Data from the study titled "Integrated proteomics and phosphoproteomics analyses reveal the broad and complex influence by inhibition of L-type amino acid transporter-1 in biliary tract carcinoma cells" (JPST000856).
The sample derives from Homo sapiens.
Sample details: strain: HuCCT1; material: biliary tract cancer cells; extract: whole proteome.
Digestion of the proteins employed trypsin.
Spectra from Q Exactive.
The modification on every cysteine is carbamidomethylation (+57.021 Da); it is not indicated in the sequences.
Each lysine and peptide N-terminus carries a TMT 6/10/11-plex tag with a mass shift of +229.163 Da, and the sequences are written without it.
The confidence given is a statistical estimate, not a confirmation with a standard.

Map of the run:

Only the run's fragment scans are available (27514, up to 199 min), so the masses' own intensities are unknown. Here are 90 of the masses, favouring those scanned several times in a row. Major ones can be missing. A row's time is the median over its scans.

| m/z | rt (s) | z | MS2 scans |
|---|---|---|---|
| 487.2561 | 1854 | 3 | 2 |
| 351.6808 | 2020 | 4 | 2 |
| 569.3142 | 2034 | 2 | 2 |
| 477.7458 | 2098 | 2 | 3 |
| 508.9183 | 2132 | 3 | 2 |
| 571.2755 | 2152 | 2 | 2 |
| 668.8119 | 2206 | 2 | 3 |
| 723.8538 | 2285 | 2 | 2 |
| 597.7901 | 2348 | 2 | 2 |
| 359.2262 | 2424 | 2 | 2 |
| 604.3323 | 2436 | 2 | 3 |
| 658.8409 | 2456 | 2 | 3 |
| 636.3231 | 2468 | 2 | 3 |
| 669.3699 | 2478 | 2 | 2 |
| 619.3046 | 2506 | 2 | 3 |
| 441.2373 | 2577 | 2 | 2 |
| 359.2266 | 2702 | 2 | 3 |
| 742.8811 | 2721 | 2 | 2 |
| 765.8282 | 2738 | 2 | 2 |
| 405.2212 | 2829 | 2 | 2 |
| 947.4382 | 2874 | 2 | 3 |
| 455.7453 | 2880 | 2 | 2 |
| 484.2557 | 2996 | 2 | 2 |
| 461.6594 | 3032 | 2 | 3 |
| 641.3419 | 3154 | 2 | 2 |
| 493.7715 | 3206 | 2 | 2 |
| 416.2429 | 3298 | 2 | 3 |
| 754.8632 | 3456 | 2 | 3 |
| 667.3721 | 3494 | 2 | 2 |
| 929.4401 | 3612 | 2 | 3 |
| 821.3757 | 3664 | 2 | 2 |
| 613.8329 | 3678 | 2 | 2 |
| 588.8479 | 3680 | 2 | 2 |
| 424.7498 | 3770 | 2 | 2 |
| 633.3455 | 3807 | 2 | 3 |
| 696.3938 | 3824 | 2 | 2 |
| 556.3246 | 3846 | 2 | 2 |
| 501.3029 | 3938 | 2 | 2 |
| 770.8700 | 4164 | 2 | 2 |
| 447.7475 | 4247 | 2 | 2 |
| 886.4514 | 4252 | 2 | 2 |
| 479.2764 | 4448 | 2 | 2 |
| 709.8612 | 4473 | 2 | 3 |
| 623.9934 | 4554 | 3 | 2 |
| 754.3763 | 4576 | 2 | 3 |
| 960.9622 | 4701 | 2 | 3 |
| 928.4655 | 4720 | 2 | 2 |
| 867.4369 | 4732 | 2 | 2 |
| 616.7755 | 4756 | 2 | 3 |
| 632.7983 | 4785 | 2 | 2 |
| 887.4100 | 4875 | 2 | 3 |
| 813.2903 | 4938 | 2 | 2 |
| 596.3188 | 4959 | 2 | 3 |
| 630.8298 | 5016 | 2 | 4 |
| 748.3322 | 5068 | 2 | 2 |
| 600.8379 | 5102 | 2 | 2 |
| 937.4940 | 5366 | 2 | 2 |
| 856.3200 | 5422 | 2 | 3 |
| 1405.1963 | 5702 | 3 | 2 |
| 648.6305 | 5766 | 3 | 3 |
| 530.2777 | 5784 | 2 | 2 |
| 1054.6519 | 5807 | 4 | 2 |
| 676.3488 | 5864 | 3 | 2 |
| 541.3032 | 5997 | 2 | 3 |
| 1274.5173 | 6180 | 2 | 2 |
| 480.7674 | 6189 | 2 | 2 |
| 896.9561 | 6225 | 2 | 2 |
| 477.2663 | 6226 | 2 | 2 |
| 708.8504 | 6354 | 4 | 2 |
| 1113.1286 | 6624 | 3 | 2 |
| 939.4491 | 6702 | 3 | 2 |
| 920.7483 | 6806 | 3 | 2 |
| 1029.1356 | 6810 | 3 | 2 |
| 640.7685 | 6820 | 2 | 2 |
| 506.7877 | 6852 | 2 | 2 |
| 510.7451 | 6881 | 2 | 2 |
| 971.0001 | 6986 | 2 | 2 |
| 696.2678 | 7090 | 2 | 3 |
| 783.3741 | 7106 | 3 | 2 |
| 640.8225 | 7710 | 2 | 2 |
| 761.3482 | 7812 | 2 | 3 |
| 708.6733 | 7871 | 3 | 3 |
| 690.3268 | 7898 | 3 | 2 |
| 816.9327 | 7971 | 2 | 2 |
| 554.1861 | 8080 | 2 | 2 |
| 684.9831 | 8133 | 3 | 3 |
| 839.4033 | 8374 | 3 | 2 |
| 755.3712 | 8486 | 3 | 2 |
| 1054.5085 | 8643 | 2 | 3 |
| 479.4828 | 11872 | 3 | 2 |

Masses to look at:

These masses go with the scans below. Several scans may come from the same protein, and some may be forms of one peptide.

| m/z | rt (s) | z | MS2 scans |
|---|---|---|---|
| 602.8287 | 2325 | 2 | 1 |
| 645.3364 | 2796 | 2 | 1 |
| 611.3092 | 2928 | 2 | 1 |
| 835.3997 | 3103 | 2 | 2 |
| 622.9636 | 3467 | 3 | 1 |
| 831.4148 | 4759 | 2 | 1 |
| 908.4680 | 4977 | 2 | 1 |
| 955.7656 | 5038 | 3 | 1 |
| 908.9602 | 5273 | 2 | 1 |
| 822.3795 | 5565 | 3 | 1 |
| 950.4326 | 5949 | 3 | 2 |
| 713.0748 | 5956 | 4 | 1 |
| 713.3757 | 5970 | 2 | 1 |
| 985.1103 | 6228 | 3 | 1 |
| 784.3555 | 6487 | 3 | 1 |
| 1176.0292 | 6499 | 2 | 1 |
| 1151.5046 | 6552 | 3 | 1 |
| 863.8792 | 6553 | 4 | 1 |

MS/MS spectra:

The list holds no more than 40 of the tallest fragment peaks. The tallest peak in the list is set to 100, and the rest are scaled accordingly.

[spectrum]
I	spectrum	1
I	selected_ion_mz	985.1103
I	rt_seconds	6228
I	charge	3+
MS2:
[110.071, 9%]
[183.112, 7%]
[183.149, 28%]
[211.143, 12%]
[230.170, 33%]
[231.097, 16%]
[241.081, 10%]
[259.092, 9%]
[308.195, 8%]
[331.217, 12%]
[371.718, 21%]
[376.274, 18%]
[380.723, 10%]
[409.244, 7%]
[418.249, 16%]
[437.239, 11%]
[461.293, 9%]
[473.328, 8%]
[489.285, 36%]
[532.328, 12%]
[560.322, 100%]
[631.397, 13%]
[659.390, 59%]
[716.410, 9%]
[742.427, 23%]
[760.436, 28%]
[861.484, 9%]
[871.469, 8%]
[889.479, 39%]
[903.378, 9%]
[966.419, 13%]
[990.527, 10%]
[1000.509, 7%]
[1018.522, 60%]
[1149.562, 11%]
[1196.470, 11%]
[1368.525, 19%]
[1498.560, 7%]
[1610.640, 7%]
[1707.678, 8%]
Peak assignments: {"y8": 966.419, "y10 +DD": 1196.470, "y12 +GD": 1368.525, "y14 +LE": 1610.640, "b1 +T": 331.217, "b2 +S": 418.249, "b3 +A": 489.285, "b4 +A": 560.322, "b5 +V": 659.390, "b6 +T": 760.436, "b7 +E": 889.479, "b8 +E": 1018.522, "b9 +M": 1149.562, "b6-H2O": 742.427, "b7-H2O": 871.469, "b8-H2O": 1000.509, "a3": 461.293, "a4": 532.328, "a5": 631.397, "a7": 861.484, "a8": 990.527, "int(PL-CO)": 183.149, "int(PL)": 211.143, "int(TE)": 231.097, "int(EE-H2O)": 241.081, "int(EE)": 259.092, "int(PPL)": 308.195, "int(PPLE)": 437.239, "tag ion": 230.170}
Putative IDs:
1) TSAAVTEEMPPLEGDDDTSRMEEVD	0.99
Protein: Heat shock protein HSP 90-alpha (HSP90AA1, P07900)

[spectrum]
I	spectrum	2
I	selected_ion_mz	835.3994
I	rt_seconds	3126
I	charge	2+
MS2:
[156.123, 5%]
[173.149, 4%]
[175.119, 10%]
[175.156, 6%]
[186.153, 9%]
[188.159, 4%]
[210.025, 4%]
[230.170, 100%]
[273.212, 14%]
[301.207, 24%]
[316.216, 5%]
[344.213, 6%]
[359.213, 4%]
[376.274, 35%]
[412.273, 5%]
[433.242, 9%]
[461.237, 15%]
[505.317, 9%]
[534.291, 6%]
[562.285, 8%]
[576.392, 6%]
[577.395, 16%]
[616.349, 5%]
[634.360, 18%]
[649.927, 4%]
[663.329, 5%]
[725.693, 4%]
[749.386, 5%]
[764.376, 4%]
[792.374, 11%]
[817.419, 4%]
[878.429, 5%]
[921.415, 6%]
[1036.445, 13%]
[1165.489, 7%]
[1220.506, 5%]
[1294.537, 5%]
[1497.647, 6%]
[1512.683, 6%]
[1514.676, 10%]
Peak assignments: {"y1 +K": 376.274, "y2 +E": 505.317, "y3 +Q[Deamidated]": 634.360, "y4 +D": 749.386, "y5 +E": 878.429, "b1 +A": 301.207, "b2 +C": 461.237, "b3 +T": 562.285, "b4 +T": 663.329, "b5 +E": 792.374, "b6 +E": 921.415, "b7 +D": 1036.445, "b8 +Q[Deamidated]": 1165.489, "b9 +E": 1294.537, "y3-H2O": 616.349, "a1": 273.212, "a2": 433.242, "a3": 534.291, "a5": 764.376, "tag ion": 230.170}
Putative IDs:
1) ACTTEEDQ[Deamidated]EK	0.99
Protein: GMP synthase [glutamine-hydrolyzing] (GMPS, P49915)

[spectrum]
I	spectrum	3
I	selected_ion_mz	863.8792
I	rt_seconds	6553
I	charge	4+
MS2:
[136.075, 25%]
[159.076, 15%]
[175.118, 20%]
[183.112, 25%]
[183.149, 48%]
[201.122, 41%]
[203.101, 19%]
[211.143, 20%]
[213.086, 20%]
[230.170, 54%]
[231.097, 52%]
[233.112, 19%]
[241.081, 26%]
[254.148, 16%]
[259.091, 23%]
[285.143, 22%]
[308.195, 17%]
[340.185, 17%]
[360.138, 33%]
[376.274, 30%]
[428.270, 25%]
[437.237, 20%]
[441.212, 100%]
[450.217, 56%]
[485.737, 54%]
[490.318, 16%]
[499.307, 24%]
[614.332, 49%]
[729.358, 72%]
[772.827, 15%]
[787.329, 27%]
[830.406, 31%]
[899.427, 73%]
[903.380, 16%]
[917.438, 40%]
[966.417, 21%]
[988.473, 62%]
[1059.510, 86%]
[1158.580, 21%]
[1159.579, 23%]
Relative to scan 1, the neutral mass is about 499.18 Da heavier. Recurring here: that scan's y8. Shifted by that mass: scan 1's b1 to 830.406 (b6 here), b2 to 917.438 (b7 here), b3 to 988.473 (b8 here), b4 to 1059.510 (b9 here), b5 to 1158.580 (b10 here).
Peak assignments: {"y2 +VD": 233.112, "y8": 966.417, "b2 +PT": 428.270, "b3 +A": 499.307, "b4 +D": 614.332, "b5 +D": 729.358, "b6 +T": 830.406, "b7 +S": 917.438, "b8 +A": 988.473, "b9 +A": 1059.510, "b10 +V": 1158.580, "b7-H2O": 899.427, "int(PPL)": 308.195, "int(PLE)": 340.185, "int(TEE)": 360.138, "int(PPLE)": 437.237, "tag ion": 230.170, "b10 13C": 1159.579}
Putative IDs:
1) PTADDTSAAVTEEMPPLEGDDDTSRMEEVD	0.90
Protein: Heat shock protein HSP 90-alpha (HSP90AA1, P07900)

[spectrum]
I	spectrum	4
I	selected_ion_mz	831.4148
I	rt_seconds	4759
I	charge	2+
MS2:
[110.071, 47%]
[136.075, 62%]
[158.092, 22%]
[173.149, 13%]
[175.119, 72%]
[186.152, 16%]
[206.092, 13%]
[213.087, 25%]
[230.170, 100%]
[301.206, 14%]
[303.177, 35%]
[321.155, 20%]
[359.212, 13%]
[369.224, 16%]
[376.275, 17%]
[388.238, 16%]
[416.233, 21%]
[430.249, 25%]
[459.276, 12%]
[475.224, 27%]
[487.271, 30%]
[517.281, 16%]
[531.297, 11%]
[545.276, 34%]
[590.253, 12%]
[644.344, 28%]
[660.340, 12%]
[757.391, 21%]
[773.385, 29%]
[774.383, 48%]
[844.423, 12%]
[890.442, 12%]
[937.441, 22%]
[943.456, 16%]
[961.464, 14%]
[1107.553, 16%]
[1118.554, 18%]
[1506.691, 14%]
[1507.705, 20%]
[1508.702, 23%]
Peak assignments: {"y1 +R": 175.119, "b2 +GQ[Deamidated]": 416.233, "b3 +E": 545.276, "b4 +V": 644.344, "b5 +E": 773.385, "b7 +TS": 961.464, "y1-NH3": 158.092, "y2-NH3": 321.155, "b7-H2O": 943.456, "a2": 388.238, "a3": 517.281, "Y immonium": 136.075, "tag ion": 230.170}
Putative IDs:
1) GQ[Deamidated]EVETSVTYYR	0.95
Protein: Cytochrome b5 type B (CYB5B, O43169)

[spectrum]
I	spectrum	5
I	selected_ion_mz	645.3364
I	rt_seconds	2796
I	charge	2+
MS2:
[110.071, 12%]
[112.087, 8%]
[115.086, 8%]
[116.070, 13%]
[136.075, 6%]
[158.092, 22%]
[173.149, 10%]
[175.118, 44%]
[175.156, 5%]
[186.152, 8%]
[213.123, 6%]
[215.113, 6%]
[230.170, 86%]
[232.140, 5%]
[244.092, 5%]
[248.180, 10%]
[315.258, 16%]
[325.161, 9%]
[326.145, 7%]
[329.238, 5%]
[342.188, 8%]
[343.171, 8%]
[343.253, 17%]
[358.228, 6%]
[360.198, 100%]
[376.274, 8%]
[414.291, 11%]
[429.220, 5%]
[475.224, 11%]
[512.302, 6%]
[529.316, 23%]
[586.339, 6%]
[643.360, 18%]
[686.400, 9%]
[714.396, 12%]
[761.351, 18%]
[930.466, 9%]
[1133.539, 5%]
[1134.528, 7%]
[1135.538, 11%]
Peak assignments: {"y1 +R": 175.118, "y2 +G": 232.140, "y3 +Q": 360.198, "y4 +N[Deamidated]": 475.224, "y8": 761.351, "b1 +L": 343.253, "b2 +A": 414.291, "b3 +D": 529.316, "b4 +G": 586.339, "b5 +G": 643.360, "b6 +A": 714.396, "b8 +TN[Deamidated]": 930.466, "y1-NH3": 158.092, "y2-NH3": 215.113, "y3-H2O": 342.188, "y3-NH3": 343.171, "a1": 315.258, "a6": 686.400, "int(N[Deamidated]Q)": 244.092, "R-NH3 immonium": 112.087, "tag ion": 230.170}
Putative IDs:
1) LADGGATN[Deamidated]QGR	0.99
Protein: Galectin-3-binding protein (LGALS3BP, Q08380)

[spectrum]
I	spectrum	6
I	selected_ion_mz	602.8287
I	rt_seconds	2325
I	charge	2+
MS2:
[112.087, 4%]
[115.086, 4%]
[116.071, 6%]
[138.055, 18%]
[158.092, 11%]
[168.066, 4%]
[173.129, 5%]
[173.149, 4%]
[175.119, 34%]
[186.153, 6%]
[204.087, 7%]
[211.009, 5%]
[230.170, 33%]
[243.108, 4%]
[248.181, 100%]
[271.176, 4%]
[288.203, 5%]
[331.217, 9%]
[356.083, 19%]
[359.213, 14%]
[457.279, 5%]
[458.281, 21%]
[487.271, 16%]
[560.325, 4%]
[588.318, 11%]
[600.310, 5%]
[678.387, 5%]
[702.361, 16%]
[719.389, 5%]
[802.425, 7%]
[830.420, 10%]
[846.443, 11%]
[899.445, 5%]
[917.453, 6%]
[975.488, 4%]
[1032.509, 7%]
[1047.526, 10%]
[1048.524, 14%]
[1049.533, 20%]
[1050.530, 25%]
Peak assignments: {"y1 +R": 175.119, "y2 +L": 288.203, "y7": 846.443, "b1 +E": 359.213, "b2 +Q": 487.271, "b3 +T": 588.318, "b4 +N": 702.361, "b5 +Q": 830.420, "b6 +S": 917.453, "y1-NH3": 158.092, "y2-NH3": 271.176, "y5-NH3": 600.310, "b6-H2O": 899.445, "a1": 331.217, "a3": 560.325, "a5": 802.425, "R-NH3 immonium": 112.087, "tag ion": 230.170}
Putative IDs:
1) EQTNQSLR	0.99
Protein: G patch domain-containing protein 4 (GPATCH4, Q5T3I0)

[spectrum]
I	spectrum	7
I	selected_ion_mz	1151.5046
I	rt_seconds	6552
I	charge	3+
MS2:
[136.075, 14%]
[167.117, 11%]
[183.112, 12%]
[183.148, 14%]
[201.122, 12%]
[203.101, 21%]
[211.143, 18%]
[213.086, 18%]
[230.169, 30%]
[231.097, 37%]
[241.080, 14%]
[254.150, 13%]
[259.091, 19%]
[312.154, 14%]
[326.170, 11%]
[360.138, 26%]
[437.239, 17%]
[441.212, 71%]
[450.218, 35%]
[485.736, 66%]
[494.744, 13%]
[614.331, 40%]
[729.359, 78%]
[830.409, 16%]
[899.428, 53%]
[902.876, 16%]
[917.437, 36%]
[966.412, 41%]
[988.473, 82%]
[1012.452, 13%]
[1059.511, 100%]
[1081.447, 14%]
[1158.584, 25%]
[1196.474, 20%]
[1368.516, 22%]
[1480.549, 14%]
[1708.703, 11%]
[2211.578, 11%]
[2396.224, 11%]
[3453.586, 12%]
Same neutral mass as scan 3, at another charge and at about the same time. The peaks in common include that scan's b4, b5, b6, b7, b8, b9, b10 and y8.
Peak assignments: {"y8": 966.412, "y9 +D": 1081.447, "y10 +D": 1196.474, "y12 +GD": 1368.516, "y16^2+": 902.876, "b4": 614.331, "b5 +D": 729.359, "b6 +T": 830.409, "b7 +S": 917.437, "b8 +A": 988.473, "b9 +A": 1059.511, "b10 +V": 1158.584, "b7-H2O": 899.428, "int(VT-H2O)": 183.112, "int(PL-CO)": 183.148, "int(VT)": 201.122, "int(TE-CO)": 203.101, "int(PL)": 211.143, "int(TE-H2O)": 213.086, "int(TE)": 231.097, "int(EE-H2O)": 241.080, "int(EE)": 259.091, "int(TEE)": 360.138, "int(PPLE)": 437.239, "tag ion": 230.169}
Putative IDs:
1) PTADDTSAAVTEEMPPLEGDDDTSRMEEVD	0.90
Protein: Heat shock protein HSP 90-alpha (HSP90AA1, P07900)

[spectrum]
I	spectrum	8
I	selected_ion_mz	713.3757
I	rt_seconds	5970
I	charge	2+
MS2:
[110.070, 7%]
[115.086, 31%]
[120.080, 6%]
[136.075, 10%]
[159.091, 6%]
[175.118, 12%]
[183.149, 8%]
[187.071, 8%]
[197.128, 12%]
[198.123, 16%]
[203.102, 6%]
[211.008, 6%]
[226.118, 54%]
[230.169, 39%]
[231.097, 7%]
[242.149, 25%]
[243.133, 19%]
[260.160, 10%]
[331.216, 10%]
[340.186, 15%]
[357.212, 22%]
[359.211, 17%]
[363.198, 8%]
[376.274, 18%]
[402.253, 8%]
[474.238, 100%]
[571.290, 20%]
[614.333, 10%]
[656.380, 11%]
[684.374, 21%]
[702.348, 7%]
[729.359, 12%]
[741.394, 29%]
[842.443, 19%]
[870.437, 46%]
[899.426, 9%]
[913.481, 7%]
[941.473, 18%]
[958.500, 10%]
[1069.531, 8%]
Peak assignments: {"y2 +QI": 260.160, "y3 +P": 357.212, "b1 +E": 359.211, "b2 +D": 474.238, "b3 +P": 571.290, "b4 +L": 684.374, "b5 +G": 741.394, "b6 +E": 870.437, "b7 +A": 941.473, "b8 +Q": 1069.531, "y2-H2O": 242.149, "y2-NH3": 243.133, "y3-NH3": 340.186, "a1": 331.216, "a4": 656.380, "a6": 842.443, "a7": 913.481, "int(GE)": 187.071, "int(QP-CO)": 198.123, "int(QP)": 226.118, "tag ion": 230.169}
Putative IDs:
1) EDPLGEAQPQI	0.99
Protein: Inositol polyphosphate 5-phosphatase K (INPP5K, Q9BT40)

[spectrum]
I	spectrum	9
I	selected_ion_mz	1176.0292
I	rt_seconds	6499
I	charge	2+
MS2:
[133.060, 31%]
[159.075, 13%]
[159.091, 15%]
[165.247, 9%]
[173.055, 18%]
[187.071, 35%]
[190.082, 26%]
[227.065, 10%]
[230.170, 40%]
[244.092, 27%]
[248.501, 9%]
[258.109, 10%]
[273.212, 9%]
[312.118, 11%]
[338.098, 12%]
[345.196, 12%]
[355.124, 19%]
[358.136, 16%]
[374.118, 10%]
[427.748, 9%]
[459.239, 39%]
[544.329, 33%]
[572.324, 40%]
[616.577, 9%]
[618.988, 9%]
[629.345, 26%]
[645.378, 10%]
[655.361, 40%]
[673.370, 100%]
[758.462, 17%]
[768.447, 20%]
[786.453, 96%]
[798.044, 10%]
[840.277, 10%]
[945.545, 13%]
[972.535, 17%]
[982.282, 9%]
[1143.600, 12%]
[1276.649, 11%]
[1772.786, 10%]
Peak assignments: {"y1 +N": 133.060, "y2 +G": 190.082, "b1 +D": 345.196, "b2 +N": 459.239, "b3 +L": 572.324, "b4 +T": 673.370, "b5 +L": 786.453, "b6 +W": 972.535, "y2-NH3": 173.055, "y4-H2O": 358.136, "b4-H2O": 655.361, "b5-H2O": 768.447, "a3": 544.329, "a4": 645.378, "a5": 758.462, "int(GE-CO)": 159.075, "int(GE)": 187.071, "int(DQ)": 244.092, "int(EAG)": 258.109, "int(DEE)": 374.118, "W immonium": 159.091, "tag ion": 230.170}
Putative IDs:
1) DNLTLWTSDQQDEEAGEGN	0.90
Protein: 14-3-3 protein eta (YWHAH, Q04917)

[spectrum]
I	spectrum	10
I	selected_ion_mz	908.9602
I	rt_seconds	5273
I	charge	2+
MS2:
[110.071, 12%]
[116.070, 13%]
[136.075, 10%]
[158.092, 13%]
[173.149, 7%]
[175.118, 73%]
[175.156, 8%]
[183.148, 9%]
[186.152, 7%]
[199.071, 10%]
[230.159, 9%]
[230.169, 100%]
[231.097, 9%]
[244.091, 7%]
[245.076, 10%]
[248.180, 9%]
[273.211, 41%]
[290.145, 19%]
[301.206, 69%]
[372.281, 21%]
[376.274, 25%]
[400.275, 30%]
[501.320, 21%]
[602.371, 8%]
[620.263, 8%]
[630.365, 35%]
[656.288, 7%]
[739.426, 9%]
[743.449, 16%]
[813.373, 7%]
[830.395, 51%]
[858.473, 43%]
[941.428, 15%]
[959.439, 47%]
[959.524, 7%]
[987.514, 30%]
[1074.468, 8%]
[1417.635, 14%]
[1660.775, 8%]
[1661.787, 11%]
Peak assignments: {"y1 +R": 175.118, "y2 +D": 290.145, "y5 +SNE": 620.263, "y7 +PL": 830.395, "y8 +E": 959.439, "y9 +N[Deamidated]": 1074.468, "y12 +TEL": 1417.635, "b1 +A": 301.206, "b2 +V": 400.275, "b3 +T": 501.320, "b4 +E": 630.365, "b5 +L": 743.449, "b6 +N[Deamidated]": 858.473, "b7 +E": 987.514, "y1-NH3": 158.092, "y7-NH3": 813.373, "y8-H2O": 941.428, "a1": 273.211, "a2": 372.281, "a4": 602.371, "a7": 959.524, "int(TE)": 231.097, "int(NE)": 244.091, "int(N[Deamidated]E)": 245.076, "int(PLSNED)": 656.288, "tag ion": 230.169}
Putative IDs:
1) AVTELN[Deamidated]EPLSNEDR	0.99
Protein: 14-3-3 protein eta (YWHAH, Q04917)

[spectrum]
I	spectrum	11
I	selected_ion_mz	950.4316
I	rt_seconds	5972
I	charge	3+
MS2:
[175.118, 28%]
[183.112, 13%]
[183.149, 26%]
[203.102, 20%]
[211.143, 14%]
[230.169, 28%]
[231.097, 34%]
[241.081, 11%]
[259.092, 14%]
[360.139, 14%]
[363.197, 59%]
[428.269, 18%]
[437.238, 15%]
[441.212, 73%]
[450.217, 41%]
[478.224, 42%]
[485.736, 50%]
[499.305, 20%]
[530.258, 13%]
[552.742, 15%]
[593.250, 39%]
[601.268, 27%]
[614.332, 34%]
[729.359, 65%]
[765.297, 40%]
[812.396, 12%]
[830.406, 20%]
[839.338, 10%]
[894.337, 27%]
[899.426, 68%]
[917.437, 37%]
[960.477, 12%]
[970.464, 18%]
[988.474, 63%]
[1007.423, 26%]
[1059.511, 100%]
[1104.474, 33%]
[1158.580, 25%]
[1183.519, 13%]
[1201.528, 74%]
Compared with scan 3, the neutral mass is about 603.21 Da lighter. Shared peaks include scan 3's b3, b4, b5, b6, b7, b8, b9 and b10. Moved by the same mass: scan 3's y8 to 363.197 (y3 here).
Peak assignments: {"y1 +R": 175.118, "y3 +TS": 363.197, "y4 +D": 478.224, "y5 +D": 593.250, "y7 +GD": 765.297, "y8 +E": 894.337, "y9 +L": 1007.423, "y10 +P": 1104.474, "y10^2+": 552.742, "y11 +P": 1201.528, "y11^2+": 601.268, "b2 +PT": 428.269, "b3 +A": 499.305, "b4 +D": 614.332, "b5 +D": 729.359, "b6 +T": 830.406, "b7 +S": 917.437, "b8 +A": 988.474, "b9 +A": 1059.511, "b10 +V": 1158.580, "y11-H2O": 1183.519, "b6-H2O": 812.396, "b7-H2O": 899.426, "b8-H2O": 970.464, "a8": 960.477, "int(PL-CO)": 183.149, "int(TE-CO)": 203.102, "int(PL)": 211.143, "int(TE)": 231.097, "int(EE-H2O)": 241.081, "int(EE)": 259.092, "int(TEE)": 360.139, "int(PPLE)": 437.238, "tag ion": 230.169}
Putative IDs:
1) PTADDTSAAVTEEMPPLEGDDDTSR	0.99
Protein: Heat shock protein HSP 90-alpha (HSP90AA1, P07900) (or a close relative)

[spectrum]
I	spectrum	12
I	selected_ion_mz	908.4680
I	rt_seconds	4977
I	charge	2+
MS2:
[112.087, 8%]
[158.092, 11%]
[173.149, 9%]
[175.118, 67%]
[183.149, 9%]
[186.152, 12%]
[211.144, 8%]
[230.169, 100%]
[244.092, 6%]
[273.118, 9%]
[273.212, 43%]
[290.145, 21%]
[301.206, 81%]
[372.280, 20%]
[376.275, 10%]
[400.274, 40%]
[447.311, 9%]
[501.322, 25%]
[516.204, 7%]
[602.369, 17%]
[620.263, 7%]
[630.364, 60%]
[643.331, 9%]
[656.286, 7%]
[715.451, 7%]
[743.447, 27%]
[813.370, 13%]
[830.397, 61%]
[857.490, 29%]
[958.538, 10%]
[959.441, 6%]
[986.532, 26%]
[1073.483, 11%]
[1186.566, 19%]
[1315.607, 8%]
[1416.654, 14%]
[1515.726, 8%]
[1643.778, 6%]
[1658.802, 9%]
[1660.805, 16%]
Relative to scan 10, the neutral mass is about 0.98 Da lighter. Recurring here: scan 10's b3, b4, b5, y1, y2, y5, y7 and y8. Moved by the same mass: that scan's b6 to 857.490, b7 to 986.532, y9 to 1073.483, y12 to 1416.654.
Peak assignments: {"y1 +R": 175.118, "y2 +D": 290.145, "y5 +SNE": 620.263, "y7 +PL": 830.397, "y8 +E": 959.441, "y9 +N": 1073.483, "y10 +L": 1186.566, "y11 +E": 1315.607, "y12 +T": 1416.654, "y13 +V": 1515.726, "b1 +A": 301.206, "b2 +V": 400.274, "b3 +T": 501.322, "b4 +E": 630.364, "b5 +L": 743.447, "b6 +N": 857.490, "b7 +E": 986.532, "y1-NH3": 158.092, "y2-NH3": 273.118, "y4-NH3": 516.204, "y7-NH3": 813.370, "a1": 273.212, "a2": 372.280, "a4": 602.369, "a5": 715.451, "a7": 958.538, "int(PL-CO)": 183.149, "int(PL)": 211.144, "int(NE)": 244.092, "int(PLSNED)": 656.286, "R-NH3 immonium": 112.087, "tag ion": 230.169}
Putative IDs:
1) AVTELNEPLSNEDR	0.99
Protein: 14-3-3 protein eta (YWHAH, Q04917)

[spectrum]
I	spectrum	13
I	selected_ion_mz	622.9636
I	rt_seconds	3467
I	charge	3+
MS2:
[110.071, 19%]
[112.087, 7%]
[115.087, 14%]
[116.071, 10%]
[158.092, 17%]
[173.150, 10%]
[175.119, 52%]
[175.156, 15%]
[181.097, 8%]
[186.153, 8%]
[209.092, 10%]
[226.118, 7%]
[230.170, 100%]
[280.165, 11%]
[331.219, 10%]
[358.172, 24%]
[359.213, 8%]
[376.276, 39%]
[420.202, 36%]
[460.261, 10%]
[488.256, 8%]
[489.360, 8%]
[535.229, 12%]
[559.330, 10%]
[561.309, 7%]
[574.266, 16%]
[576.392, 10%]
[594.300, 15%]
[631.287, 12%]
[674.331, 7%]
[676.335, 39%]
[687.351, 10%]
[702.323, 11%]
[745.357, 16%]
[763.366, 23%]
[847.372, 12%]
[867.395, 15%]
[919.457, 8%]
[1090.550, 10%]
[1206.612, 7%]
Peak assignments: -
Putative IDs: unknown

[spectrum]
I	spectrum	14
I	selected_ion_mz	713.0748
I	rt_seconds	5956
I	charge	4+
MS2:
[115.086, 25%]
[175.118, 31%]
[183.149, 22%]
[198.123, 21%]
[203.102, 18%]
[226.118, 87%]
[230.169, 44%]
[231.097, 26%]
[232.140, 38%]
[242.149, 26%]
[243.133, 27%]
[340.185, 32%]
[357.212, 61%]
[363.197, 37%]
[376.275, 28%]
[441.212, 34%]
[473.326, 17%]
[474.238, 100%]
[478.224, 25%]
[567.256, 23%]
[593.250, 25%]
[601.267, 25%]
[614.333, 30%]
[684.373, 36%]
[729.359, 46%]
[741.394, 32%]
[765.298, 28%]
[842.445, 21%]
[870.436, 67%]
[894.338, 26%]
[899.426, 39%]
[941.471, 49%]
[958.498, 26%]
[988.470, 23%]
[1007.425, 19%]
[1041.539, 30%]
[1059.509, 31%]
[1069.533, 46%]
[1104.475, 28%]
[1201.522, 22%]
Same neutral mass as scan 11, at another charge and at about the same time. Recurring here: scan 11's y4, y5, y7, y8, y9, y10, y11 and y11^2+.
Peak assignments: {"y1 +R": 175.118, "y3 +TS": 363.197, "y4 +D": 478.224, "y5 +D": 593.250, "y7 +GD": 765.298, "y8 +E": 894.338, "y9 +L": 1007.425, "y10 +P": 1104.475, "y11 +P": 1201.522, "y11^2+": 601.267, "b4": 614.333, "b5 +D": 729.359, "b8 +TSA": 988.470, "b9 +A": 1059.509, "b7-H2O": 899.426, "int(AAV)": 242.149, "int(PLE)": 340.185, "tag ion": 230.169}
Putative IDs:
1) PTADDTSAAVTEEMPPLEGDDDTSR	0.99
Protein: Heat shock protein HSP 90-alpha (HSP90AA1, P07900) (or a close relative)

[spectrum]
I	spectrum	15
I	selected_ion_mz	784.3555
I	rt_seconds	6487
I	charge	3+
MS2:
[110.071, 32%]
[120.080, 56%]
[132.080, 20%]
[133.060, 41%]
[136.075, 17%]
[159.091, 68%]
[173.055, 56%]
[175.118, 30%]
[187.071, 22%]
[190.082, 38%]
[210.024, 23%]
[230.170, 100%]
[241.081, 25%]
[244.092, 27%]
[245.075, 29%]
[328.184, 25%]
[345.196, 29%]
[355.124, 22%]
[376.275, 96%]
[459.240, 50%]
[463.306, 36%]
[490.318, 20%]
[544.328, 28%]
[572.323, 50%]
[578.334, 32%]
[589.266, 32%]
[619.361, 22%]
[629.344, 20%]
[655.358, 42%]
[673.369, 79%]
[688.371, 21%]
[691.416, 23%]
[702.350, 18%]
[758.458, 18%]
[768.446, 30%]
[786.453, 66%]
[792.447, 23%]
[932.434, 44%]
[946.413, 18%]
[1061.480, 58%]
The same neutral mass as scan 9, at another charge and at about the same time. The peaks in common include that scan's b1, b2, b3, b4, b5, y1 and y2.
Peak assignments: {"y1 +N": 133.060, "y2 +G": 190.082, "b1 +D": 345.196, "b2 +N": 459.240, "b3 +L": 572.323, "b4 +T": 673.369, "b5 +L": 786.453, "y2-NH3": 173.055, "b4-H2O": 655.358, "b5-H2O": 768.446, "a3": 544.328, "a5": 758.458, "int(GEG)": 244.092, "W immonium": 159.091, "tag ion": 230.170}
Putative IDs:
1) DNLTLWTSDQQDEEAGEGN	0.90
Protein: 14-3-3 protein eta (YWHAH, Q04917)

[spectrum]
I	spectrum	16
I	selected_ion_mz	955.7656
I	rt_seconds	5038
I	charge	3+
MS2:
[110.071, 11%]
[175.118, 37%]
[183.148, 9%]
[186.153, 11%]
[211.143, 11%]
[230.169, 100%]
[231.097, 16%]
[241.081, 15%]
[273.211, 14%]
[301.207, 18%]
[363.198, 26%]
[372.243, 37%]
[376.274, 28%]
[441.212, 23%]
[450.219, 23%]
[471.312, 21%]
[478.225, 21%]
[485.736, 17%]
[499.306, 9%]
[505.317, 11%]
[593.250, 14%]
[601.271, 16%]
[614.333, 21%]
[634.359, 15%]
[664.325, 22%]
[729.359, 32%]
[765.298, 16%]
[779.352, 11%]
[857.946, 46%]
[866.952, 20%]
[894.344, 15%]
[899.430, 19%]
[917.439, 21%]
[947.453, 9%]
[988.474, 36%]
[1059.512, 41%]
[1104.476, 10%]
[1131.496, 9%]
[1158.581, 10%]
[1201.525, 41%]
Relative to scan 11, this peptide measures about 16.00 Da heavier. Shared peaks include scan 11's y3, y4, y5, y7, y8, y10, y11 and y11^2+.
Peak assignments: {"y1 +R": 175.118, "y3 +TS": 363.198, "y4 +D": 478.225, "y5 +D": 593.250, "y7 +GD": 765.298, "y8 +E": 894.344, "y10 +PL": 1104.476, "y11 +P": 1201.525, "y11^2+": 601.271, "b3 +PTA": 499.306, "b4 +D": 614.333, "b5 +D": 729.359, "b7 +TS": 917.439, "b8 +A": 988.474, "b9 +A": 1059.512, "b10 +V": 1158.581, "b7-H2O": 899.430, "a3": 471.312, "int(PL-CO)": 183.148, "int(PL)": 211.143, "int(TE)": 231.097, "tag ion": 230.169}
Putative IDs:
1) PTADDTSAAVTEEM[Oxidation]PPLEGDDDTSR	0.99
Protein: Heat shock protein HSP 90-alpha (HSP90AA1, P07900) (or a close relative)

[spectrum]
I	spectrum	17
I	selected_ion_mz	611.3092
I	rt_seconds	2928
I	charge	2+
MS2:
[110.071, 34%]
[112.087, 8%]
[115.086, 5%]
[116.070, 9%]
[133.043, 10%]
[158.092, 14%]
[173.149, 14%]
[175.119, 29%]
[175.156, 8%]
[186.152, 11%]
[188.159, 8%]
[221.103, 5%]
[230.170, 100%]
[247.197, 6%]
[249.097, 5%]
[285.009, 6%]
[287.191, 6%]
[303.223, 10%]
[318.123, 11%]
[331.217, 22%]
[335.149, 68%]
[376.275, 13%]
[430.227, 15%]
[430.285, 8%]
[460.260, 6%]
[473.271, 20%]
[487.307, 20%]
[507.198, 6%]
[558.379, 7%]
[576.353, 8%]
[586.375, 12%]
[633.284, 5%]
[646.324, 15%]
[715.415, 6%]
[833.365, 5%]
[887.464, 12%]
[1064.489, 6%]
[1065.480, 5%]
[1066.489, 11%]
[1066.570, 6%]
Peak assignments: {"y1 +R": 175.119, "y2 +C": 335.149, "y4 +GD": 507.198, "b1 +T": 331.217, "b2 +V": 430.285, "b3 +G": 487.307, "b4 +V": 586.375, "b5 +Q[Deamidated]": 715.415, "b7 +GD": 887.464, "y1-NH3": 158.092, "y2-NH3": 318.123, "a1": 303.223, "a4": 558.379, "R-NH3 immonium": 112.087, "C(cam) immonium": 133.043, "tag ion": 230.170}
Putative IDs:
1) TVGVQ[Deamidated]GDCR	0.99
Protein: GMP synthase [glutamine-hydrolyzing] (GMPS, P49915)

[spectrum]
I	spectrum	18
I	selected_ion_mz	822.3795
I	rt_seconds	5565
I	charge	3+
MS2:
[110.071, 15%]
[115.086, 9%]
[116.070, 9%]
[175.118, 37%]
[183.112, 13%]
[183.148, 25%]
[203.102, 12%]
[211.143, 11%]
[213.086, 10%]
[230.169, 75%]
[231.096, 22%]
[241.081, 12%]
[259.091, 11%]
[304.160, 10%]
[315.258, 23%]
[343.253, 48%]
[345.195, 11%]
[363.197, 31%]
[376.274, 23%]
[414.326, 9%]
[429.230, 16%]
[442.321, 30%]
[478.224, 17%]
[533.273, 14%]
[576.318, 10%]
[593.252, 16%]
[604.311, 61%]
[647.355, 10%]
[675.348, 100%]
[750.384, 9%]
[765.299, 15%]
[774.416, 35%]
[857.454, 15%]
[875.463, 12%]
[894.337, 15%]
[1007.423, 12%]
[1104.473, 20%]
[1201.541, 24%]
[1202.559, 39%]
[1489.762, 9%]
Against scan 14, the neutral mass is about 384.15 Da lighter. Recurring here: scan 14's y1, y3, y4, y5, y7, y8, y9 and y10. Moved by the same mass: scan 14's b8 to 604.311 (b4 here), b9 to 675.348 (b5 here).
Peak assignments: {"y1 +R": 175.118, "y3 +TS": 363.197, "y4 +D": 478.224, "y5 +D": 593.252, "y7 +GD": 765.299, "y8 +E": 894.337, "y9 +L": 1007.423, "y10 +P": 1104.473, "b1 +D": 345.195, "b3 +TS": 533.273, "b4 +A": 604.311, "b5 +A": 675.348, "b6 +V": 774.416, "b7 +T": 875.463, "b7-H2O": 857.454, "a4": 576.318, "a5": 647.355, "int(PL-CO)": 183.148, "int(TE-CO)": 203.102, "int(PL)": 211.143, "int(TE-H2O)": 213.086, "int(TE)": 231.096, "int(EE-H2O)": 241.081, "int(EE)": 259.091, "tag ion": 230.169}
Putative IDs:
1) DTSAAVTEEMPPLEGDDDTSR	0.99
Protein: Heat shock protein HSP 90-alpha (HSP90AA1, P07900) (or a close relative)

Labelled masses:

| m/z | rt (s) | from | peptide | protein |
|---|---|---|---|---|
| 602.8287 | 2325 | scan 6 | EQTNQSLR | GPATCH4 |
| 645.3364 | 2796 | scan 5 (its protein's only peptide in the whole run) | LADGGATN[Deamidated]QGR | LGALS3BP (rests on one peptide) |
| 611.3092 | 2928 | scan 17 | TVGVQ[Deamidated]GDCR | GMPS |
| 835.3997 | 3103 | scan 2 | ACTTEEDQ[Deamidated]EK | GMPS |
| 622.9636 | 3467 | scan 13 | no label | - |
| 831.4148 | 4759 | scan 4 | GQ[Deamidated]EVETSVTYYR | CYB5B |
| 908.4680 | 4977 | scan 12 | AVTELNEPLSNEDR | YWHAH |
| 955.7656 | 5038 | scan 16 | PTADDTSAAVTEEM[Oxidation]PPLEGDDDTSR | HSP90AA1 (or a close relative) |
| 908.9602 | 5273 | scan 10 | AVTELN[Deamidated]EPLSNEDR | YWHAH |
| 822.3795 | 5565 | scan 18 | DTSAAVTEEMPPLEGDDDTSR | HSP90AA1 (or a close relative) |
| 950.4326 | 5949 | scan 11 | PTADDTSAAVTEEMPPLEGDDDTSR | HSP90AA1 (or a close relative) |
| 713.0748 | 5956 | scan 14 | PTADDTSAAVTEEMPPLEGDDDTSR | HSP90AA1 (or a close relative) |
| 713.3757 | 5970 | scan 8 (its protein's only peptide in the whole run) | EDPLGEAQPQI | INPP5K (rests on one peptide) |
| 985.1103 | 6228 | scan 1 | TSAAVTEEMPPLEGDDDTSRMEEVD | HSP90AA1 |
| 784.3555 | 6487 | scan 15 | DNLTLWTSDQQDEEAGEGN | YWHAH |
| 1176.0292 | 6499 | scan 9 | DNLTLWTSDQQDEEAGEGN | YWHAH |
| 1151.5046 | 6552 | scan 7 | PTADDTSAAVTEEMPPLEGDDDTSRMEEVD | HSP90AA1 |
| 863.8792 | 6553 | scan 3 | PTADDTSAAVTEEMPPLEGDDDTSRMEEVD | HSP90AA1 |

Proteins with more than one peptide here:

- Scans 1, 3, 7, 11, 14, 16 and 18: 4 peptides of Heat shock protein HSP 90-alpha (HSP90AA1, P07900). These scans cover residues 703-732 of its 732 residues. 2 of the peptides could also come from a close relative.
- Scans 2 and 17: 2 peptides of GMP synthase [glutamine-hydrolyzing] (GMPS, P49915). These scans cover residues 488-497 and 516-524 of its 693 residues.
- Scans 9, 10, 12 and 15: 2 peptides of 14-3-3 protein eta (YWHAH, Q04917). These scans cover residues 29-42 and 228-246 of its 246 residues.